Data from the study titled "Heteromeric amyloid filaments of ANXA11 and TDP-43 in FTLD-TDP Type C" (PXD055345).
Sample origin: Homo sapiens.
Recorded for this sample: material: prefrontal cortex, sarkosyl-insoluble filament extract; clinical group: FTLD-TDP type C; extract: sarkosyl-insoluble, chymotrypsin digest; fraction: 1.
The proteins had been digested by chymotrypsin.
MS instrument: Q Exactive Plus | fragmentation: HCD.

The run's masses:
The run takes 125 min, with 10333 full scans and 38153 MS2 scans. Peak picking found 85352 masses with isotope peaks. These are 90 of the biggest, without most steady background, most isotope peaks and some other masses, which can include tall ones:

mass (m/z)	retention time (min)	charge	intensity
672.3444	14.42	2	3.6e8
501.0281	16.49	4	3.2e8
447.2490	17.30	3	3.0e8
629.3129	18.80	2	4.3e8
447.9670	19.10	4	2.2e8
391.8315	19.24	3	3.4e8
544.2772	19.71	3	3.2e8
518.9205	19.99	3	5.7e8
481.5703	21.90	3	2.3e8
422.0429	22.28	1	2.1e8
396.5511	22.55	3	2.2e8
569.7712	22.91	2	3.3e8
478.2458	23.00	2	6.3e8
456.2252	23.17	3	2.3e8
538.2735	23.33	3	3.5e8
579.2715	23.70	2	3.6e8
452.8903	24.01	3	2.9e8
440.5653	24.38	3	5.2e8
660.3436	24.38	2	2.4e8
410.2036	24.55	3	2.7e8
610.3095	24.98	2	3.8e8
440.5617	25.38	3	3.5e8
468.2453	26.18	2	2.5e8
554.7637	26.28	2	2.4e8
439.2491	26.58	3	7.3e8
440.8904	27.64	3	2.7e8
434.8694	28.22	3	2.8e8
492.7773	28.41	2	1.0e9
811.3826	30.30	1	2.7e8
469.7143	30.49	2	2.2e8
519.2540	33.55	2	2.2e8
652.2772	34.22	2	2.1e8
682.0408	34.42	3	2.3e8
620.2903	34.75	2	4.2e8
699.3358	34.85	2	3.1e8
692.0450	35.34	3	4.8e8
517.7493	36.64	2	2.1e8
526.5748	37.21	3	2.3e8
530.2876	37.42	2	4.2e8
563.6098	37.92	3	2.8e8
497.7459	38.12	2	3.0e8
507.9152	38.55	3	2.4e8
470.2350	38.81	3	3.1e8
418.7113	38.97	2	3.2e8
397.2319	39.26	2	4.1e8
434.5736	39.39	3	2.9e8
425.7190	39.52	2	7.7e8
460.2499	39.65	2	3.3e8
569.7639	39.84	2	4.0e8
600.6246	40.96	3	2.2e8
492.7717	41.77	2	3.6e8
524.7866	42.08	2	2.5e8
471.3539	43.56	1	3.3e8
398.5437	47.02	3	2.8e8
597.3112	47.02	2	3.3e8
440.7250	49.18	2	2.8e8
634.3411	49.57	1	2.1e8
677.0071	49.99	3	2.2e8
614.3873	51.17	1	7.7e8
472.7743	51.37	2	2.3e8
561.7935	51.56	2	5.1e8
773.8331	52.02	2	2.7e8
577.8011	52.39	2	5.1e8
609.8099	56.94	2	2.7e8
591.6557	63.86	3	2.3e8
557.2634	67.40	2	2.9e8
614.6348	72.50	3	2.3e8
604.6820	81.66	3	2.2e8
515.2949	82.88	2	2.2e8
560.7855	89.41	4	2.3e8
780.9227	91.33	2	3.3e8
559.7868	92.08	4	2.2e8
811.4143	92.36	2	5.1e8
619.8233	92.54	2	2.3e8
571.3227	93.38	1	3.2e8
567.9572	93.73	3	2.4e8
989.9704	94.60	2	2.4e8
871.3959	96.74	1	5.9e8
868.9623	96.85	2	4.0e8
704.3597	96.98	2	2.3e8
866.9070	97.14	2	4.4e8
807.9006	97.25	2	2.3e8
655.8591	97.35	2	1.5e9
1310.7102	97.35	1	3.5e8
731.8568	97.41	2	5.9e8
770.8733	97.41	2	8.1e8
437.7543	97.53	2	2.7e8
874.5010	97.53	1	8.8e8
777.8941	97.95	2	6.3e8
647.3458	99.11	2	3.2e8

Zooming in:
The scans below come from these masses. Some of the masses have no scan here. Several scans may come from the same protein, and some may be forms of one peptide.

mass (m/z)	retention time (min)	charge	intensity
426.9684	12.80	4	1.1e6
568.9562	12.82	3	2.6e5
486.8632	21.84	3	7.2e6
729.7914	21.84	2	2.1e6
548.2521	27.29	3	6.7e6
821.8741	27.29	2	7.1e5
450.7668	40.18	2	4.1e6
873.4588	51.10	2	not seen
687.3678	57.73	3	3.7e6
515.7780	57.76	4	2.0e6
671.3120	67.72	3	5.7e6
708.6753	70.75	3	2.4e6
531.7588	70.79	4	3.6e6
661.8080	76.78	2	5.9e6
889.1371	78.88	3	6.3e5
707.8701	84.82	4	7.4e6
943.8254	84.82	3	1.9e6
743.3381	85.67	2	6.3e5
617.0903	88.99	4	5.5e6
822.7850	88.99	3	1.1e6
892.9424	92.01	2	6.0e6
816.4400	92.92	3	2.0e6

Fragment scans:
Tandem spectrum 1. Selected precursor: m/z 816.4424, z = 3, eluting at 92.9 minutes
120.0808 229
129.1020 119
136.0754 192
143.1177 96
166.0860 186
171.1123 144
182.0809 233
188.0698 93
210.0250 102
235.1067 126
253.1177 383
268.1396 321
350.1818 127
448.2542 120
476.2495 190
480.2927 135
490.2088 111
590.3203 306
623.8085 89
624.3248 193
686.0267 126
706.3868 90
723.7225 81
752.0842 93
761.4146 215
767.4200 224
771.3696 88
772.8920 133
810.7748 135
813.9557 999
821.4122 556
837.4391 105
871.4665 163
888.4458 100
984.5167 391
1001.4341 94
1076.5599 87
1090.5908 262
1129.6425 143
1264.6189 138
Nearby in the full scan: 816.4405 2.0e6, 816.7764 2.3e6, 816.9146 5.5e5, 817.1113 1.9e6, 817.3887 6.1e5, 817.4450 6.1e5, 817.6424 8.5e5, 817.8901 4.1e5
Hits:
* [-17.0265]-QRVIPEDGAAARAPEQVQRLIF (prob. 0.90)
From: 2-oxoglutarate dehydrogenase-like, mitochondrial (OGDHL, Q9ULD0)
Fragment annotation: 166.0860 is y(1)+ | 1129.6425 is y(9)+ | 813.9557 is y(15)++ | 871.4665 is y(16)++ | 984.5167 is y(18)++ | 1090.5908 is y(20)++ | 268.1396 is b(2)+ | 480.2927 is b(4)+ | 706.3868 is b(6)+ | 821.4122 is b(7)+ | 624.3248 is b(12)++ | 772.8920 is b(15)++ | 350.1818 is b(3)-NH3+ | 1076.5599 is b(20)-NH3++ | 120.0808 is imm. F

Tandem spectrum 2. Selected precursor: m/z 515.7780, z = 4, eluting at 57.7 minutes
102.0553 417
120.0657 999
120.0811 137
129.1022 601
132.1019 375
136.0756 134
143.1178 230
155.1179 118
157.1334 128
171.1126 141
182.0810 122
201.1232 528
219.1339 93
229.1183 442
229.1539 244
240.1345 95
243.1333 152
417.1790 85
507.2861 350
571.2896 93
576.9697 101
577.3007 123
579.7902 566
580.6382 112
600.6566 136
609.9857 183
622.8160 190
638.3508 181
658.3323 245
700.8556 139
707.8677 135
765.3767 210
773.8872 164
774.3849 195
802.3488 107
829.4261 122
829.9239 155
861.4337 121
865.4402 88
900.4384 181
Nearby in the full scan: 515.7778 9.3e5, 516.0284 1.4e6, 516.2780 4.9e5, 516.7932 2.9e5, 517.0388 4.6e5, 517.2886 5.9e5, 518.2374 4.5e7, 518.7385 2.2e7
Hits:
* DLVKERSSQDLEEKVAIT (prob. 0.90)
From: 2-oxoglutarate dehydrogenase-like, mitochondrial (OGDHL, Q9ULD0)
Fragment annotation: 120.0657 is y(1)+ | 229.1183 is b(2)+ | 579.7902 is b(10)++ | 700.8556 is b(12)++ | 765.3767 is b(13)++ | 829.4261 is b(14)++ | 609.9857 is b(16)+++ | 102.0553 is y(1)-H2O+ | 201.1232 is a(2)+ | 143.1178 is internal-VA-CO | 171.1126 is internal-VA | 243.1333 is internal-LE | 829.9239 is b(14)++ iso1

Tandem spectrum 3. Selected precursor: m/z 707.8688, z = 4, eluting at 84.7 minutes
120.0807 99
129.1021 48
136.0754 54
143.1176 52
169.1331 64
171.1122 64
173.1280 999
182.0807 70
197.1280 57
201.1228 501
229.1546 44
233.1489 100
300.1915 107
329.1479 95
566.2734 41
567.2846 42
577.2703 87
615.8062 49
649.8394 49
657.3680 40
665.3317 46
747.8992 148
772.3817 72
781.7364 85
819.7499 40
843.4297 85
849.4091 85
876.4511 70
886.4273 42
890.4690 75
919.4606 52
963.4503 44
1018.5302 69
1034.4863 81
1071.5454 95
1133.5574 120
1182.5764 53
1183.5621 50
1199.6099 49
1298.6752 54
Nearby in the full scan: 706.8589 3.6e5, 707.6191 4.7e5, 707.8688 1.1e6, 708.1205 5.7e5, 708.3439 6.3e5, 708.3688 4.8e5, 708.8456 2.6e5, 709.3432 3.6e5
Hits:
* SLVANPSHLEAVDPVVQGKTKAEQFY selected as M+1 (prob. 0.65)
* SLVAN[+0.9840]PSHLEAVDPVVQGKTKAEQFY (prob. 0.25)
From: 2-oxoglutarate dehydrogenase-like, mitochondrial (OGDHL, Q9ULD0)
Fragment annotation under the best match: 182.0807 is y(1)+ | 329.1479 is y(2)+ | 886.4273 is y(7)+ | 1071.5454 is y(9)+ | 1199.6099 is y(10)+ | 1298.6752 is y(11)+ | 649.8394 is y(11)++ | 747.8992 is y(13)++ | 890.4690 is y(16)++ | 781.7364 is y(21)+++ | 819.7499 is y(22)+++ | 843.4297 is y(23)+++ | 876.4511 is y(24)+++ | 201.1228 is b(2)+ | 300.1915 is b(3)+ | 1182.5764 is y(10)-NH3+ | 173.1280 is a(2)+ | 143.1176 is internal-VA-CO | 169.1331 is internal-PV-CO | 171.1122 is internal-VA | 197.1280 is internal-PV | 120.0807 is imm. F | 136.0754 is imm. Y

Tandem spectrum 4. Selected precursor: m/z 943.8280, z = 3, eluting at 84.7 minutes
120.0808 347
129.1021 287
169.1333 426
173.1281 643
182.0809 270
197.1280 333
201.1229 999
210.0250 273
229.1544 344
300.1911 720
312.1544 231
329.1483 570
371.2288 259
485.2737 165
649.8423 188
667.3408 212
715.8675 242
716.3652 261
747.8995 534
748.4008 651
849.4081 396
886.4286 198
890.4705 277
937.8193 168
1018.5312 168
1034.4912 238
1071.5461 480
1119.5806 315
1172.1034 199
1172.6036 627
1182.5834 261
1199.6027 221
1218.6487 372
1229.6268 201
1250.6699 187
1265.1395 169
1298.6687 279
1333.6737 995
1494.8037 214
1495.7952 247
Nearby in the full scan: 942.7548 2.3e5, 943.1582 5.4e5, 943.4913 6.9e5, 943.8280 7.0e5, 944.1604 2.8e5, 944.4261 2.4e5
Hits:
* SLVANPSHLEAVDPVVQGKTKAEQFY selected as M+2 (prob. 0.99)
From: 2-oxoglutarate dehydrogenase-like, mitochondrial (OGDHL, Q9ULD0)
Fragment annotation: 182.0809 is y(1)+ | 329.1483 is y(2)+ | 886.4286 is y(7)+ | 1071.5461 is y(9)+ | 1199.6027 is y(10)+ | 1298.6687 is y(11)+ | 649.8423 is y(11)++ | 1494.8037 is y(13)+ | 747.8995 is y(13)++ | 890.4705 is y(16)++ | 1172.1034 is y(21)++ | 201.1229 is b(2)+ | 300.1911 is b(3)+ | 371.2288 is b(4)+ | 485.2737 is b(5)+ | 1119.5806 is b(11)+ | 1218.6487 is b(12)+ | 1333.6737 is b(13)+ | 667.3408 is b(13)++ | 715.8675 is b(14)++ | 1182.5834 is y(10)-NH3+ | 173.1281 is a(2)+ | 169.1333 is internal-PV-CO | 197.1280 is internal-PV | 312.1544 is internal-VDP | 120.0808 is imm. F | 716.3652 is b(14)++ iso1 | 748.4008 is y(13)++ iso1 | 1172.6036 is y(21)++ iso1 | 1495.7952 is y(13)+ iso1

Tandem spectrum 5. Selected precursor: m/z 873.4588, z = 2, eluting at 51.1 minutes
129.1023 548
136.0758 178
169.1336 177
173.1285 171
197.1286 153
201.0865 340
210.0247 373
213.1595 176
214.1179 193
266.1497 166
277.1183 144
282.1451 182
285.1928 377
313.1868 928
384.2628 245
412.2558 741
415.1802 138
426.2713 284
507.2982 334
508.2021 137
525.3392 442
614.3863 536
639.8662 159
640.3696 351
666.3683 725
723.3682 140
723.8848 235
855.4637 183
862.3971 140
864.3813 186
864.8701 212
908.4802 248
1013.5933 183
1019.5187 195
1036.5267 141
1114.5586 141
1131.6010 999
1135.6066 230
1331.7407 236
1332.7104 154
Hits:
* EAVDPVVQGKTKAEQF (prob. 0.90)
From: 2-oxoglutarate dehydrogenase-like, mitochondrial (OGDHL, Q9ULD0)
Fragment annotation: 723.3682 is y(6)+ | 908.4802 is y(8)+ | 1036.5267 is y(9)+ | 1135.6066 is y(10)+ | 1331.7407 is y(12)+ | 666.3683 is y(12)++ | 723.8848 is y(13)++ | 201.0865 is b(2)+ | 415.1802 is b(4)+ | 277.1183 is y(2)-NH3+ | 1019.5187 is y(9)-NH3+ | 282.1451 is b(3)-H2O+

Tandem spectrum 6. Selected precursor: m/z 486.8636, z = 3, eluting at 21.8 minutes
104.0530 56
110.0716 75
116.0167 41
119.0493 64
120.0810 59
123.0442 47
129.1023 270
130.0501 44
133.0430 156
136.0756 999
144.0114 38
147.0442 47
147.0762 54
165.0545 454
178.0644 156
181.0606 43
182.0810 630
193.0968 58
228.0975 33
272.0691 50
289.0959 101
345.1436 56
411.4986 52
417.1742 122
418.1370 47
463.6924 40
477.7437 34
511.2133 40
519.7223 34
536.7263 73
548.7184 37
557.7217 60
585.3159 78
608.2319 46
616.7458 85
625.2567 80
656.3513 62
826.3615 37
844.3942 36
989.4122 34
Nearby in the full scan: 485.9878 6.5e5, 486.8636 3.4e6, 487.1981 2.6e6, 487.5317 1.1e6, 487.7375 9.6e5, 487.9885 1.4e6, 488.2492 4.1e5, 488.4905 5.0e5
Hits:
* C[+57.0215]QEEHKNMGYY (prob. 0.99)
From: 2-oxoglutarate dehydrogenase-like, mitochondrial (OGDHL, Q9ULD0)
Fragment annotation: 182.0810 is y(1)+ | 345.1436 is y(2)+ | 289.0959 is b(2)+ | 418.1370 is b(3)+ | 463.6924 is b(7)++ | 557.7217 is b(9)++ | 272.0691 is b(2)-NH3+ | 548.7184 is b(9)-H2O++ | 133.0430 is a(1)+ | 104.0530 is imm. M | 110.0716 is imm. H | 136.0756 is imm. Y

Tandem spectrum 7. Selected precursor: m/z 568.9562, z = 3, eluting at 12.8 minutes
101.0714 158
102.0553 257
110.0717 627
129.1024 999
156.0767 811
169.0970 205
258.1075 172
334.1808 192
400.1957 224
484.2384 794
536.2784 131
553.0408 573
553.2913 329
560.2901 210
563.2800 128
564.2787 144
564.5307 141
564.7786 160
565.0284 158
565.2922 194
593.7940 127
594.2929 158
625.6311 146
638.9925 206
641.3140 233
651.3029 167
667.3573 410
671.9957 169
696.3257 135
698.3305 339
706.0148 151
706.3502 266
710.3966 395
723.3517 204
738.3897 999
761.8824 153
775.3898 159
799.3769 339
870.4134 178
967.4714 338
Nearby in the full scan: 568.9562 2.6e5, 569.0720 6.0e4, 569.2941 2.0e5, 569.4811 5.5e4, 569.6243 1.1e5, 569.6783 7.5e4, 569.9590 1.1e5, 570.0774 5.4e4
Hits:
* VGRDPAAAPATGNRNTH (prob. 0.90)
From: 2-oxoglutarate dehydrogenase-like, mitochondrial (OGDHL, Q9ULD0)
Fragment annotation: 156.0767 is y(1)+ | 641.3140 is y(5)+ | 698.3305 is y(6)+ | 799.3769 is y(7)+ | 400.1957 is y(7)++ | 870.4134 is y(8)+ | 967.4714 is y(9)+ | 484.2384 is y(9)++ | 667.3573 is b(7)+ | 334.1808 is b(7)++ | 738.3897 is b(8)+ | 775.3898 is b(16)++ | 129.1024 is a(2)+ | 710.3966 is a(8)+ | 563.2800 is precursor-NH3+++ | 169.0970 is internal-PA | 110.0717 is imm. H

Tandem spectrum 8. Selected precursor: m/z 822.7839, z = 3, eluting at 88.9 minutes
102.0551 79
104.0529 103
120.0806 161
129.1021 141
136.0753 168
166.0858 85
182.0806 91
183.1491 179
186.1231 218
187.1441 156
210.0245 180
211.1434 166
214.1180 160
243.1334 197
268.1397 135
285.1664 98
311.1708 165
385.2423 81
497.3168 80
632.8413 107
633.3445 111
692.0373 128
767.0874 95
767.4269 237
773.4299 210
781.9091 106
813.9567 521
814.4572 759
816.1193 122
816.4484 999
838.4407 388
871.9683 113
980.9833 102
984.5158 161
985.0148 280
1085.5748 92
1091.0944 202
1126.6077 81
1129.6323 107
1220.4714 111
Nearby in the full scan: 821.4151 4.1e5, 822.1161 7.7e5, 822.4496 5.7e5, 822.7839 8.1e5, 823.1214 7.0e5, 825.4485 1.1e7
Hits:
* QRVIPEDGAAARAPEQVQRLIF selected as M+2 (prob. 0.90)
From: 2-oxoglutarate dehydrogenase-like, mitochondrial (OGDHL, Q9ULD0)
Fragment annotation: 166.0858 is y(1)+ | 1129.6323 is y(9)+ | 813.9567 is y(15)++ | 984.5158 is y(18)++ | 285.1664 is b(2)+ | 497.3168 is b(4)+ | 838.4407 is b(7)+ | 632.8413 is b(12)++ | 268.1397 is b(2)-NH3+ | 816.1193 is precursor-H2O+++ | 816.4484 is precursor-NH3+++ | 214.1180 is internal-AAA | 102.0551 is imm. E | 120.0806 is imm. F | 633.3445 is b(12)++ iso1 | 814.4572 is y(15)++ iso1 | 985.0148 is y(18)++ iso1

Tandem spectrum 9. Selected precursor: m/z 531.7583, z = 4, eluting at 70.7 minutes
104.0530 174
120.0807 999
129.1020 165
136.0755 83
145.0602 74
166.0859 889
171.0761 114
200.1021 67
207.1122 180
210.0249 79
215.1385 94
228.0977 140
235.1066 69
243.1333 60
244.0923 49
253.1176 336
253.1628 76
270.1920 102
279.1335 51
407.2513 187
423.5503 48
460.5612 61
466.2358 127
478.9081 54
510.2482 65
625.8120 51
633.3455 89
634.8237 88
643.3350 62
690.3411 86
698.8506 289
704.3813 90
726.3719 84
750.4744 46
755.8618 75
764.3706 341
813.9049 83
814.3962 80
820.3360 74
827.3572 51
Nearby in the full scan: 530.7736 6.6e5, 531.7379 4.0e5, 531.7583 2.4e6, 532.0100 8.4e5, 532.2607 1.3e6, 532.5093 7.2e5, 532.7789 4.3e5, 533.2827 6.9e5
Hits:
* LRHPEAKSSFDQMVSGTSF (prob. 0.99)
From: 2-oxoglutarate dehydrogenase-like, mitochondrial (OGDHL, Q9ULD0)
Fragment annotation: 166.0859 is y(1)+ | 253.1176 is y(2)+ | 270.1920 is b(2)+ | 407.2513 is b(3)+ | 633.3455 is b(5)+ | 704.3813 is b(6)+ | 634.8237 is b(11)++ | 423.5503 is b(11)+++ | 698.8506 is b(12)++ | 466.2358 is b(12)+++ | 764.3706 is b(13)++ | 813.9049 is b(14)++ | 235.1066 is y(2)-H2O+ | 253.1628 is b(2)-NH3+ | 625.8120 is b(11)-H2O++ | 690.3411 is b(12)-NH3++ | 755.8618 is b(13)-NH3++ | 145.0602 is internal-SG | 244.0923 is internal-DQ | 104.0530 is imm. M | 120.0807 is imm. F

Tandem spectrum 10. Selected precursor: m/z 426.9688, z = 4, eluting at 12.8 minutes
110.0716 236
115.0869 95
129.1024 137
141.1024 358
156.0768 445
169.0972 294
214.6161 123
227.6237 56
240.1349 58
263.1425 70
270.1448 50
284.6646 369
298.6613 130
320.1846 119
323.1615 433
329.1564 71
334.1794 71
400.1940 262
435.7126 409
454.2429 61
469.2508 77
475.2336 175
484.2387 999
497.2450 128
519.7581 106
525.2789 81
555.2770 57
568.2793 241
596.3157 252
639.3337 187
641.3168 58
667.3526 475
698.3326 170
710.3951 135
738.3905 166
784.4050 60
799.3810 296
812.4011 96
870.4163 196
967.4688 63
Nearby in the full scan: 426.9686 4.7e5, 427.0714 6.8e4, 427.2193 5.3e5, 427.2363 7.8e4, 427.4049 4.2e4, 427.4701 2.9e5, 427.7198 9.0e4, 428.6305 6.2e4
The same neutral mass as scan 7, in a different charge state and at about the same time. Recurring here: scan 7's y(1)+, y(5)+, y(6)+, y(7)+, y(7)++, y(8)+, y(9)+ and y(9)++.
Hits:
* VGRDPAAAPATGNRNTH (prob. 0.99)
From: 2-oxoglutarate dehydrogenase-like, mitochondrial (OGDHL, Q9ULD0)
Fragment annotation: 156.0768 is y(1)+ | 641.3168 is y(5)+ | 698.3326 is y(6)+ | 799.3810 is y(7)+ | 400.1940 is y(7)++ | 870.4163 is y(8)+ | 435.7126 is y(8)++ | 967.4688 is y(9)+ | 484.2387 is y(9)++ | 323.1615 is y(9)+++ | 519.7581 is y(10)++ | 555.2770 is y(11)++ | 214.6161 is b(4)++ | 525.2789 is b(5)+ | 263.1425 is b(5)++ | 596.3157 is b(6)+ | 298.6613 is b(6)++ | 667.3526 is b(7)+ | 334.1794 is b(7)++ | 738.3905 is b(8)+ | 475.2336 is y(9)-H2O++ | 129.1024 is a(2)+ | 710.3951 is a(8)+ | 141.1024 is internal-PA-CO | 169.0972 is internal-PA | 240.1349 is internal-PAA | 270.1448 is internal-PAT | 329.1564 is internal-GRD | 110.0716 is imm. H

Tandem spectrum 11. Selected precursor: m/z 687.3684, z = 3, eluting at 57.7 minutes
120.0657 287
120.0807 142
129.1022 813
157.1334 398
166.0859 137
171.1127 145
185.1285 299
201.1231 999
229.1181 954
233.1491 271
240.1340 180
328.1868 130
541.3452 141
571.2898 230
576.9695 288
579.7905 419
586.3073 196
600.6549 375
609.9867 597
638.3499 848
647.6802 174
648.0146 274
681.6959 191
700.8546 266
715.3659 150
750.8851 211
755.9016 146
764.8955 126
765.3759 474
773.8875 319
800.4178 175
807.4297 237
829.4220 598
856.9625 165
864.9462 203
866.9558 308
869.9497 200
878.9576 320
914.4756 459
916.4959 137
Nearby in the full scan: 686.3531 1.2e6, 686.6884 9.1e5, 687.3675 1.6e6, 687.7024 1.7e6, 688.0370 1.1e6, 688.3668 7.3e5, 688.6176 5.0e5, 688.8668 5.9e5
Same neutral mass as scan 2, in a different charge state and at about the same time. Shared peaks include that scan's b(2)+, b(10)++, b(12)++, b(13)++, b(14)++ and y(1)+.
Hits:
* DLVKERSSQDLEEKVAIT (prob. 0.99)
From: 2-oxoglutarate dehydrogenase-like, mitochondrial (OGDHL, Q9ULD0)
Fragment annotation: 120.0657 is y(1)+ | 233.1491 is y(2)+ | 866.9558 is y(15)++ | 916.4959 is y(16)++ | 229.1181 is b(2)+ | 328.1868 is b(3)+ | 579.7905 is b(10)++ | 700.8546 is b(12)++ | 765.3759 is b(13)++ | 829.4220 is b(14)++ | 878.9576 is b(15)++ | 914.4756 is b(16)++ | 869.9497 is b(15)-H2O++ | 201.1231 is a(2)+ | 681.6959 is precursor-NH3+++ | 157.1334 is internal-AI-CO | 171.1127 is internal-VA | 185.1285 is internal-AI

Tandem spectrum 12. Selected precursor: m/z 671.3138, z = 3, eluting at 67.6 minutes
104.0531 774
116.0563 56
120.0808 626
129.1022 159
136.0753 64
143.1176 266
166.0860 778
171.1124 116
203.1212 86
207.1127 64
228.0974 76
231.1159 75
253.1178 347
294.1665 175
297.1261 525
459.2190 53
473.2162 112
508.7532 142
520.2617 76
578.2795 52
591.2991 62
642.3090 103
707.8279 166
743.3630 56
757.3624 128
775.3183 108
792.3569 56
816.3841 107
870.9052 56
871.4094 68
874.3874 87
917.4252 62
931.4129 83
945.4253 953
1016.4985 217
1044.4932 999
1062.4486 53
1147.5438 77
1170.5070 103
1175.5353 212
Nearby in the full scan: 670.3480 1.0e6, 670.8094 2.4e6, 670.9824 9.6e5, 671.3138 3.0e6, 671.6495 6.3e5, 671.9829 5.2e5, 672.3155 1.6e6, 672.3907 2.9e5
Hits:
* RHPEAKSSFDQMVSGTSF selected as M+1 (prob. 0.99)
From: 2-oxoglutarate dehydrogenase-like, mitochondrial (OGDHL, Q9ULD0)
Fragment annotation: 166.0860 is y(1)+ | 253.1178 is y(2)+ | 294.1665 is b(2)+ | 520.2617 is b(4)+ | 591.2991 is b(5)+ | 578.2795 is b(10)++ | 642.3090 is b(11)++ | 707.8279 is b(12)++ | 757.3624 is b(13)++ | 870.9052 is b(16)-H2O++ | 203.1212 is internal-MV-CO | 231.1159 is internal-MV | 104.0531 is imm. M | 120.0808 is imm. F | 871.4094 is b(16)-H2O++ iso1

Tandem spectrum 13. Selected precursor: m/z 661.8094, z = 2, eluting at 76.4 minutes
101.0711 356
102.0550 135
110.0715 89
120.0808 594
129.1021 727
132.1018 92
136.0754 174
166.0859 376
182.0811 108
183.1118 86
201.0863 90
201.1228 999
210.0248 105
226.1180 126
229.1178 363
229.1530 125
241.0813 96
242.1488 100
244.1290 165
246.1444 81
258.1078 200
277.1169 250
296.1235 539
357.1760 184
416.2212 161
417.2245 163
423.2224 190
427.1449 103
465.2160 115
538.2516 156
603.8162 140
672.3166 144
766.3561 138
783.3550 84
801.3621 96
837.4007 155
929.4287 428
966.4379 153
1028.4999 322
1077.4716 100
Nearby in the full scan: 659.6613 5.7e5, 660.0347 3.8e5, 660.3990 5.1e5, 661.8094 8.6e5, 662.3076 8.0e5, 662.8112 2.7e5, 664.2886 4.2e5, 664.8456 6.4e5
Hits:
* DLQEADLDKEF (prob. 0.99)
From: 2-oxoglutarate dehydrogenase-like, mitochondrial (OGDHL, Q9ULD0)
Fragment annotation: 166.0859 is y(1)+ | 423.2224 is y(3)+ | 538.2516 is y(4)+ | 766.3561 is y(6)+ | 837.4007 is y(7)+ | 966.4379 is y(8)+ | 229.1178 is b(2)+ | 357.1760 is b(3)+ | 277.1169 is y(2)-H2O+ | 1077.4716 is y(9)-NH3+ | 201.1228 is a(2)+ | 201.0863 is internal-EA | 242.1488 is internal-LQ | 244.1290 is internal-DK | 258.1078 is internal-QE | 101.0711 is imm. Q | 102.0550 is imm. E | 120.0808 is imm. F

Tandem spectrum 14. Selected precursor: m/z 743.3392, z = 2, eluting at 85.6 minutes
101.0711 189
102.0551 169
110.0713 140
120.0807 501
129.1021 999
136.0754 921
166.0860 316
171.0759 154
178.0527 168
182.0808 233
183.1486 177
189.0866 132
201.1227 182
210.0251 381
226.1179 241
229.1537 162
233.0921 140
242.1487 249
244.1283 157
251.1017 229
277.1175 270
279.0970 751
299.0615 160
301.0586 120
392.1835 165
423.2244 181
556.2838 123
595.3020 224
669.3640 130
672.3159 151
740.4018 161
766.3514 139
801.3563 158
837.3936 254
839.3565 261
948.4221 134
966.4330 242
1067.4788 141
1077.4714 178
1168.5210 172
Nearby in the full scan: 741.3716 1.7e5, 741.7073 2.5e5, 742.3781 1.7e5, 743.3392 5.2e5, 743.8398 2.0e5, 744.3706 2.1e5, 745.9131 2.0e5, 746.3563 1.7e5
Compared with scan 13, the neutral mass is about 163.06 Da heavier. Recurring here: that scan's y(1)+, y(3)+, y(6)+, y(7)+ and y(8)+. Shifted by that mass: that scan's b(2)+ to 392.1835 (b(3)+ here).
Hits:
* YDLQEADLDKEF (prob. 0.99)
From: 2-oxoglutarate dehydrogenase-like, mitochondrial (OGDHL, Q9ULD0)
Fragment annotation: 166.0860 is y(1)+ | 423.2244 is y(3)+ | 766.3514 is y(6)+ | 837.3936 is y(7)+ | 966.4330 is y(8)+ | 279.0970 is b(2)+ | 392.1835 is b(3)+ | 948.4221 is b(8)+ | 277.1175 is y(2)-H2O+ | 1077.4714 is y(9)-NH3+ | 595.3020 is y(10)-H2O++ | 251.1017 is a(2)+ | 242.1487 is internal-LQ | 244.1283 is internal-DK | 101.0711 is imm. Q | 102.0551 is imm. E | 120.0807 is imm. F | 136.0754 is imm. Y

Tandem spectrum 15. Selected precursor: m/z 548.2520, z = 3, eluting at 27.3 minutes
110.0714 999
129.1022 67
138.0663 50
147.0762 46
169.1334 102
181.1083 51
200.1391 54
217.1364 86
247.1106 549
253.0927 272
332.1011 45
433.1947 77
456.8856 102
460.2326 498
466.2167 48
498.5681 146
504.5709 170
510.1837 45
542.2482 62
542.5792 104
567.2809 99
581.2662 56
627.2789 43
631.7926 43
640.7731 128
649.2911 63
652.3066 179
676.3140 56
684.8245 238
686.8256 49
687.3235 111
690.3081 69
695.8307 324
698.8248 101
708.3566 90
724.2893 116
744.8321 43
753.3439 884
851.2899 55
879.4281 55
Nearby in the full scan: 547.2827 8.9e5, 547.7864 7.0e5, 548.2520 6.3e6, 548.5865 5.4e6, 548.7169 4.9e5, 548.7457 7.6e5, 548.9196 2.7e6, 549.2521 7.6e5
Hits:
* HDQEVDRRTC[+57.0215]VPM (prob. 0.99)
From: 2-oxoglutarate dehydrogenase-like, mitochondrial (OGDHL, Q9ULD0)
Fragment annotation: 247.1106 is y(2)+ | 460.2326 is y(7)++ | 567.2809 is y(9)++ | 695.8307 is y(11)++ | 753.3439 is y(12)++ | 253.0927 is b(2)+ | 724.2893 is b(6)+ | 649.2911 is b(10)++ | 698.8248 is b(11)++ | 686.8256 is y(11)-H2O++ | 687.3235 is y(11)-NH3++ | 744.8321 is y(12)-NH3++ | 640.7731 is b(10)-NH3++ | 690.3081 is b(11)-NH3++ | 542.2482 is precursor-H2O+++ | 542.5792 is precursor-NH3+++ | 110.0714 is imm. H

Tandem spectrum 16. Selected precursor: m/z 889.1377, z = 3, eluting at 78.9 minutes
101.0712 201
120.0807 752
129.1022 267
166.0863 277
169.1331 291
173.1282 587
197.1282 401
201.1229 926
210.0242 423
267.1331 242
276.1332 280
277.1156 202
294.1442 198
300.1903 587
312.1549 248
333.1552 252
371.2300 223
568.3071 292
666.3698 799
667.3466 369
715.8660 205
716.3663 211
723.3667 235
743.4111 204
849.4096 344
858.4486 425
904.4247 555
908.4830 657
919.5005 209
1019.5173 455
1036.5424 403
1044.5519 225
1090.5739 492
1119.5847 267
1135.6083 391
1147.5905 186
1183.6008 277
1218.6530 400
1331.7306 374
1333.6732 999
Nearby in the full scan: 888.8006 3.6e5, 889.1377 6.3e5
Hits:
* SLVANPSHLEAVDPVVQGKTKAEQF selected as M+1 (prob. 0.99)
From: 2-oxoglutarate dehydrogenase-like, mitochondrial (OGDHL, Q9ULD0)
Fragment annotation: 166.0863 is y(1)+ | 294.1442 is y(2)+ | 723.3667 is y(6)+ | 908.4830 is y(8)+ | 1036.5424 is y(9)+ | 1135.6083 is y(10)+ | 568.3071 is y(10)++ | 1331.7306 is y(12)+ | 666.3698 is y(12)++ | 1090.5739 is y(20)++ | 1147.5905 is y(21)++ | 201.1229 is b(2)+ | 300.1903 is b(3)+ | 371.2300 is b(4)+ | 919.5005 is b(9)+ | 1119.5847 is b(11)+ | 1218.6530 is b(12)+ | 1333.6732 is b(13)+ | 667.3466 is b(13)++ | 715.8660 is b(14)++ | 276.1332 is y(2)-H2O+ | 277.1156 is y(2)-NH3+ | 1019.5173 is y(9)-NH3+ | 173.1282 is a(2)+ | 169.1331 is internal-PV-CO | 197.1282 is internal-PV | 312.1549 is internal-VDP | 101.0712 is imm. Q | 120.0807 is imm. F | 716.3663 is b(14)++ iso1

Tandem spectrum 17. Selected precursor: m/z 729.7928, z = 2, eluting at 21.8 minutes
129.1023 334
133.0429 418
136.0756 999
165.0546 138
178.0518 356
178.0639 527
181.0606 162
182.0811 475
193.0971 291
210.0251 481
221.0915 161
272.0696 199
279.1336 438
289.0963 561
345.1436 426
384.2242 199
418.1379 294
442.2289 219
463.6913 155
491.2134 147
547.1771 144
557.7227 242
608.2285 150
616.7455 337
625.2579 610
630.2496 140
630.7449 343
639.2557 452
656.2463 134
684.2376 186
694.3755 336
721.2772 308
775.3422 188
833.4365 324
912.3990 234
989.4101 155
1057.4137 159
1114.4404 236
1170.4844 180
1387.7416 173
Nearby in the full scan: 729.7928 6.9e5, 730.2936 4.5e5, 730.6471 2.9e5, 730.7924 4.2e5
Same neutral mass as scan 6, in a different charge state and at about the same time. Shared peaks include scan 6's b(2)+, b(3)+, b(7)++, b(9)++, y(1)+ and y(2)+.
Hits:
* C[+57.0215]QEEHKNMGYY (prob. 0.99)
From: 2-oxoglutarate dehydrogenase-like, mitochondrial (OGDHL, Q9ULD0)
Fragment annotation: 182.0811 is y(1)+ | 345.1436 is y(2)+ | 775.3422 is y(6)+ | 912.3990 is y(7)+ | 1170.4844 is y(9)+ | 289.0963 is b(2)+ | 418.1379 is b(3)+ | 547.1771 is b(4)+ | 684.2376 is b(5)+ | 463.6913 is b(7)++ | 1057.4137 is b(8)+ | 1114.4404 is b(9)+ | 557.7227 is b(9)++ | 639.2557 is b(10)++ | 272.0696 is b(2)-NH3+ | 630.2496 is b(10)-H2O++ | 630.7449 is b(10)-NH3++ | 133.0429 is a(1)+ | 656.2463 is a(5)+ | 721.2772 is precursor-NH3++ | 193.0971 is internal-GY-CO | 221.0915 is internal-GY | 136.0756 is imm. Y

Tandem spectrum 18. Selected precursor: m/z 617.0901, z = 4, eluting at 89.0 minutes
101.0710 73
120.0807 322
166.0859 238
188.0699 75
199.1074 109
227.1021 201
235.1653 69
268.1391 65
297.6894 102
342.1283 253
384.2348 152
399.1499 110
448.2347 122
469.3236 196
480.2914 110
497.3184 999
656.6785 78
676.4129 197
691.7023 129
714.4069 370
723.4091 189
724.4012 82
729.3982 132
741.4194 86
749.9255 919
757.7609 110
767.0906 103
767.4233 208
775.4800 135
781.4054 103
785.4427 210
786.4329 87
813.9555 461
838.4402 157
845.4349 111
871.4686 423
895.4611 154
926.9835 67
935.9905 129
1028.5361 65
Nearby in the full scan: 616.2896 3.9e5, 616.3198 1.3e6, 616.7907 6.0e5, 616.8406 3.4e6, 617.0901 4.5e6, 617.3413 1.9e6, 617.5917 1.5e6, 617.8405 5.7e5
Hits:
* QRVIPEDGAAARAPEQVQRLIF selected as M+1 (prob. 0.99)
From: 2-oxoglutarate dehydrogenase-like, mitochondrial (OGDHL, Q9ULD0)
Fragment annotation: 166.0859 is y(1)+ | 676.4129 is y(5)+ | 775.4800 is y(6)+ | 714.4069 is y(12)++ | 749.9255 is y(13)++ | 785.4427 is y(14)++ | 813.9555 is y(15)++ | 871.4686 is y(16)++ | 935.9905 is y(17)++ | 656.6785 is y(18)+++ | 384.2348 is b(3)+ | 497.3184 is b(4)+ | 297.6894 is b(5)++ | 723.4091 is b(6)+ | 838.4402 is b(7)+ | 895.4611 is b(8)+ | 448.2347 is b(8)++ | 781.4054 is b(15)++ | 845.4349 is b(16)++ | 691.7023 is b(19)+++ | 729.3982 is b(20)+++ | 767.0906 is b(21)+++ | 741.4194 is y(13)-NH3++ | 926.9835 is y(17)-H2O++ | 268.1391 is b(2)-NH3+ | 480.2914 is b(4)-NH3+ | 1028.5361 is b(19)-NH3++ | 101.0710 is a(1)+ | 469.3236 is a(4)+ | 199.1074 is internal-PE-CO | 227.1021 is internal-PE | 342.1283 is internal-PED | 399.1499 is internal-PEDG | 120.0807 is imm. F | 767.4233 is b(21)+++ iso1

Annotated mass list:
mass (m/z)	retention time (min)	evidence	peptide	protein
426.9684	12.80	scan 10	VGRDPAAAPATGNRNTH	OGDHL
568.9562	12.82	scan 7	VGRDPAAAPATGNRNTH	OGDHL
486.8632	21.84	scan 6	C[+57.0215]QEEHKNMGYY	OGDHL
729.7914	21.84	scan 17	C[+57.0215]QEEHKNMGYY	OGDHL
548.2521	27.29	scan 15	HDQEVDRRTC[+57.0215]VPM	OGDHL
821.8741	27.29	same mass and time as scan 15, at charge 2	HDQEVDRRTC[+57.0215]VPM	OGDHL
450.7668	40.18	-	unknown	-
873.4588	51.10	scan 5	EAVDPVVQGKTKAEQF	OGDHL
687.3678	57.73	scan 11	DLVKERSSQDLEEKVAIT	OGDHL
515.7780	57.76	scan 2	DLVKERSSQDLEEKVAIT	OGDHL
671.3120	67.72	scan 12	RHPEAKSSFDQMVSGTSF selected as M+1	OGDHL
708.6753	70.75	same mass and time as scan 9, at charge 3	LRHPEAKSSFDQMVSGTSF	OGDHL
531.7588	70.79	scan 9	LRHPEAKSSFDQMVSGTSF	OGDHL
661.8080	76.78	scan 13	DLQEADLDKEF	OGDHL
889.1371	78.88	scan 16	SLVANPSHLEAVDPVVQGKTKAEQF selected as M+1	OGDHL
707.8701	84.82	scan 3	SLVANPSHLEAVDPVVQGKTKAEQFY selected as M+1 (uncertain)	OGDHL
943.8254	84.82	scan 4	SLVANPSHLEAVDPVVQGKTKAEQFY selected as M+2	OGDHL
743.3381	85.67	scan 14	YDLQEADLDKEF	OGDHL
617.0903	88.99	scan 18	QRVIPEDGAAARAPEQVQRLIF selected as M+1	OGDHL
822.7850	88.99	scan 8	QRVIPEDGAAARAPEQVQRLIF selected as M+2	OGDHL
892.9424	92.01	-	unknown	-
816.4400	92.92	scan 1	[-17.0265]-QRVIPEDGAAARAPEQVQRLIF	OGDHL

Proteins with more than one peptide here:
- Scans 1, 2, 3, 4, 5, 6, 7, 8, 9, 10, 11, 12, 13, 14, 15, 16, 17 and 18: 12 peptides of 2-oxoglutarate dehydrogenase-like, mitochondrial (OGDHL, Q9ULD0). These scans cover residues 162-173, 356-381, 678-690, 849-889, 897-914, 942-952 and 972-988 of its 1010 residues.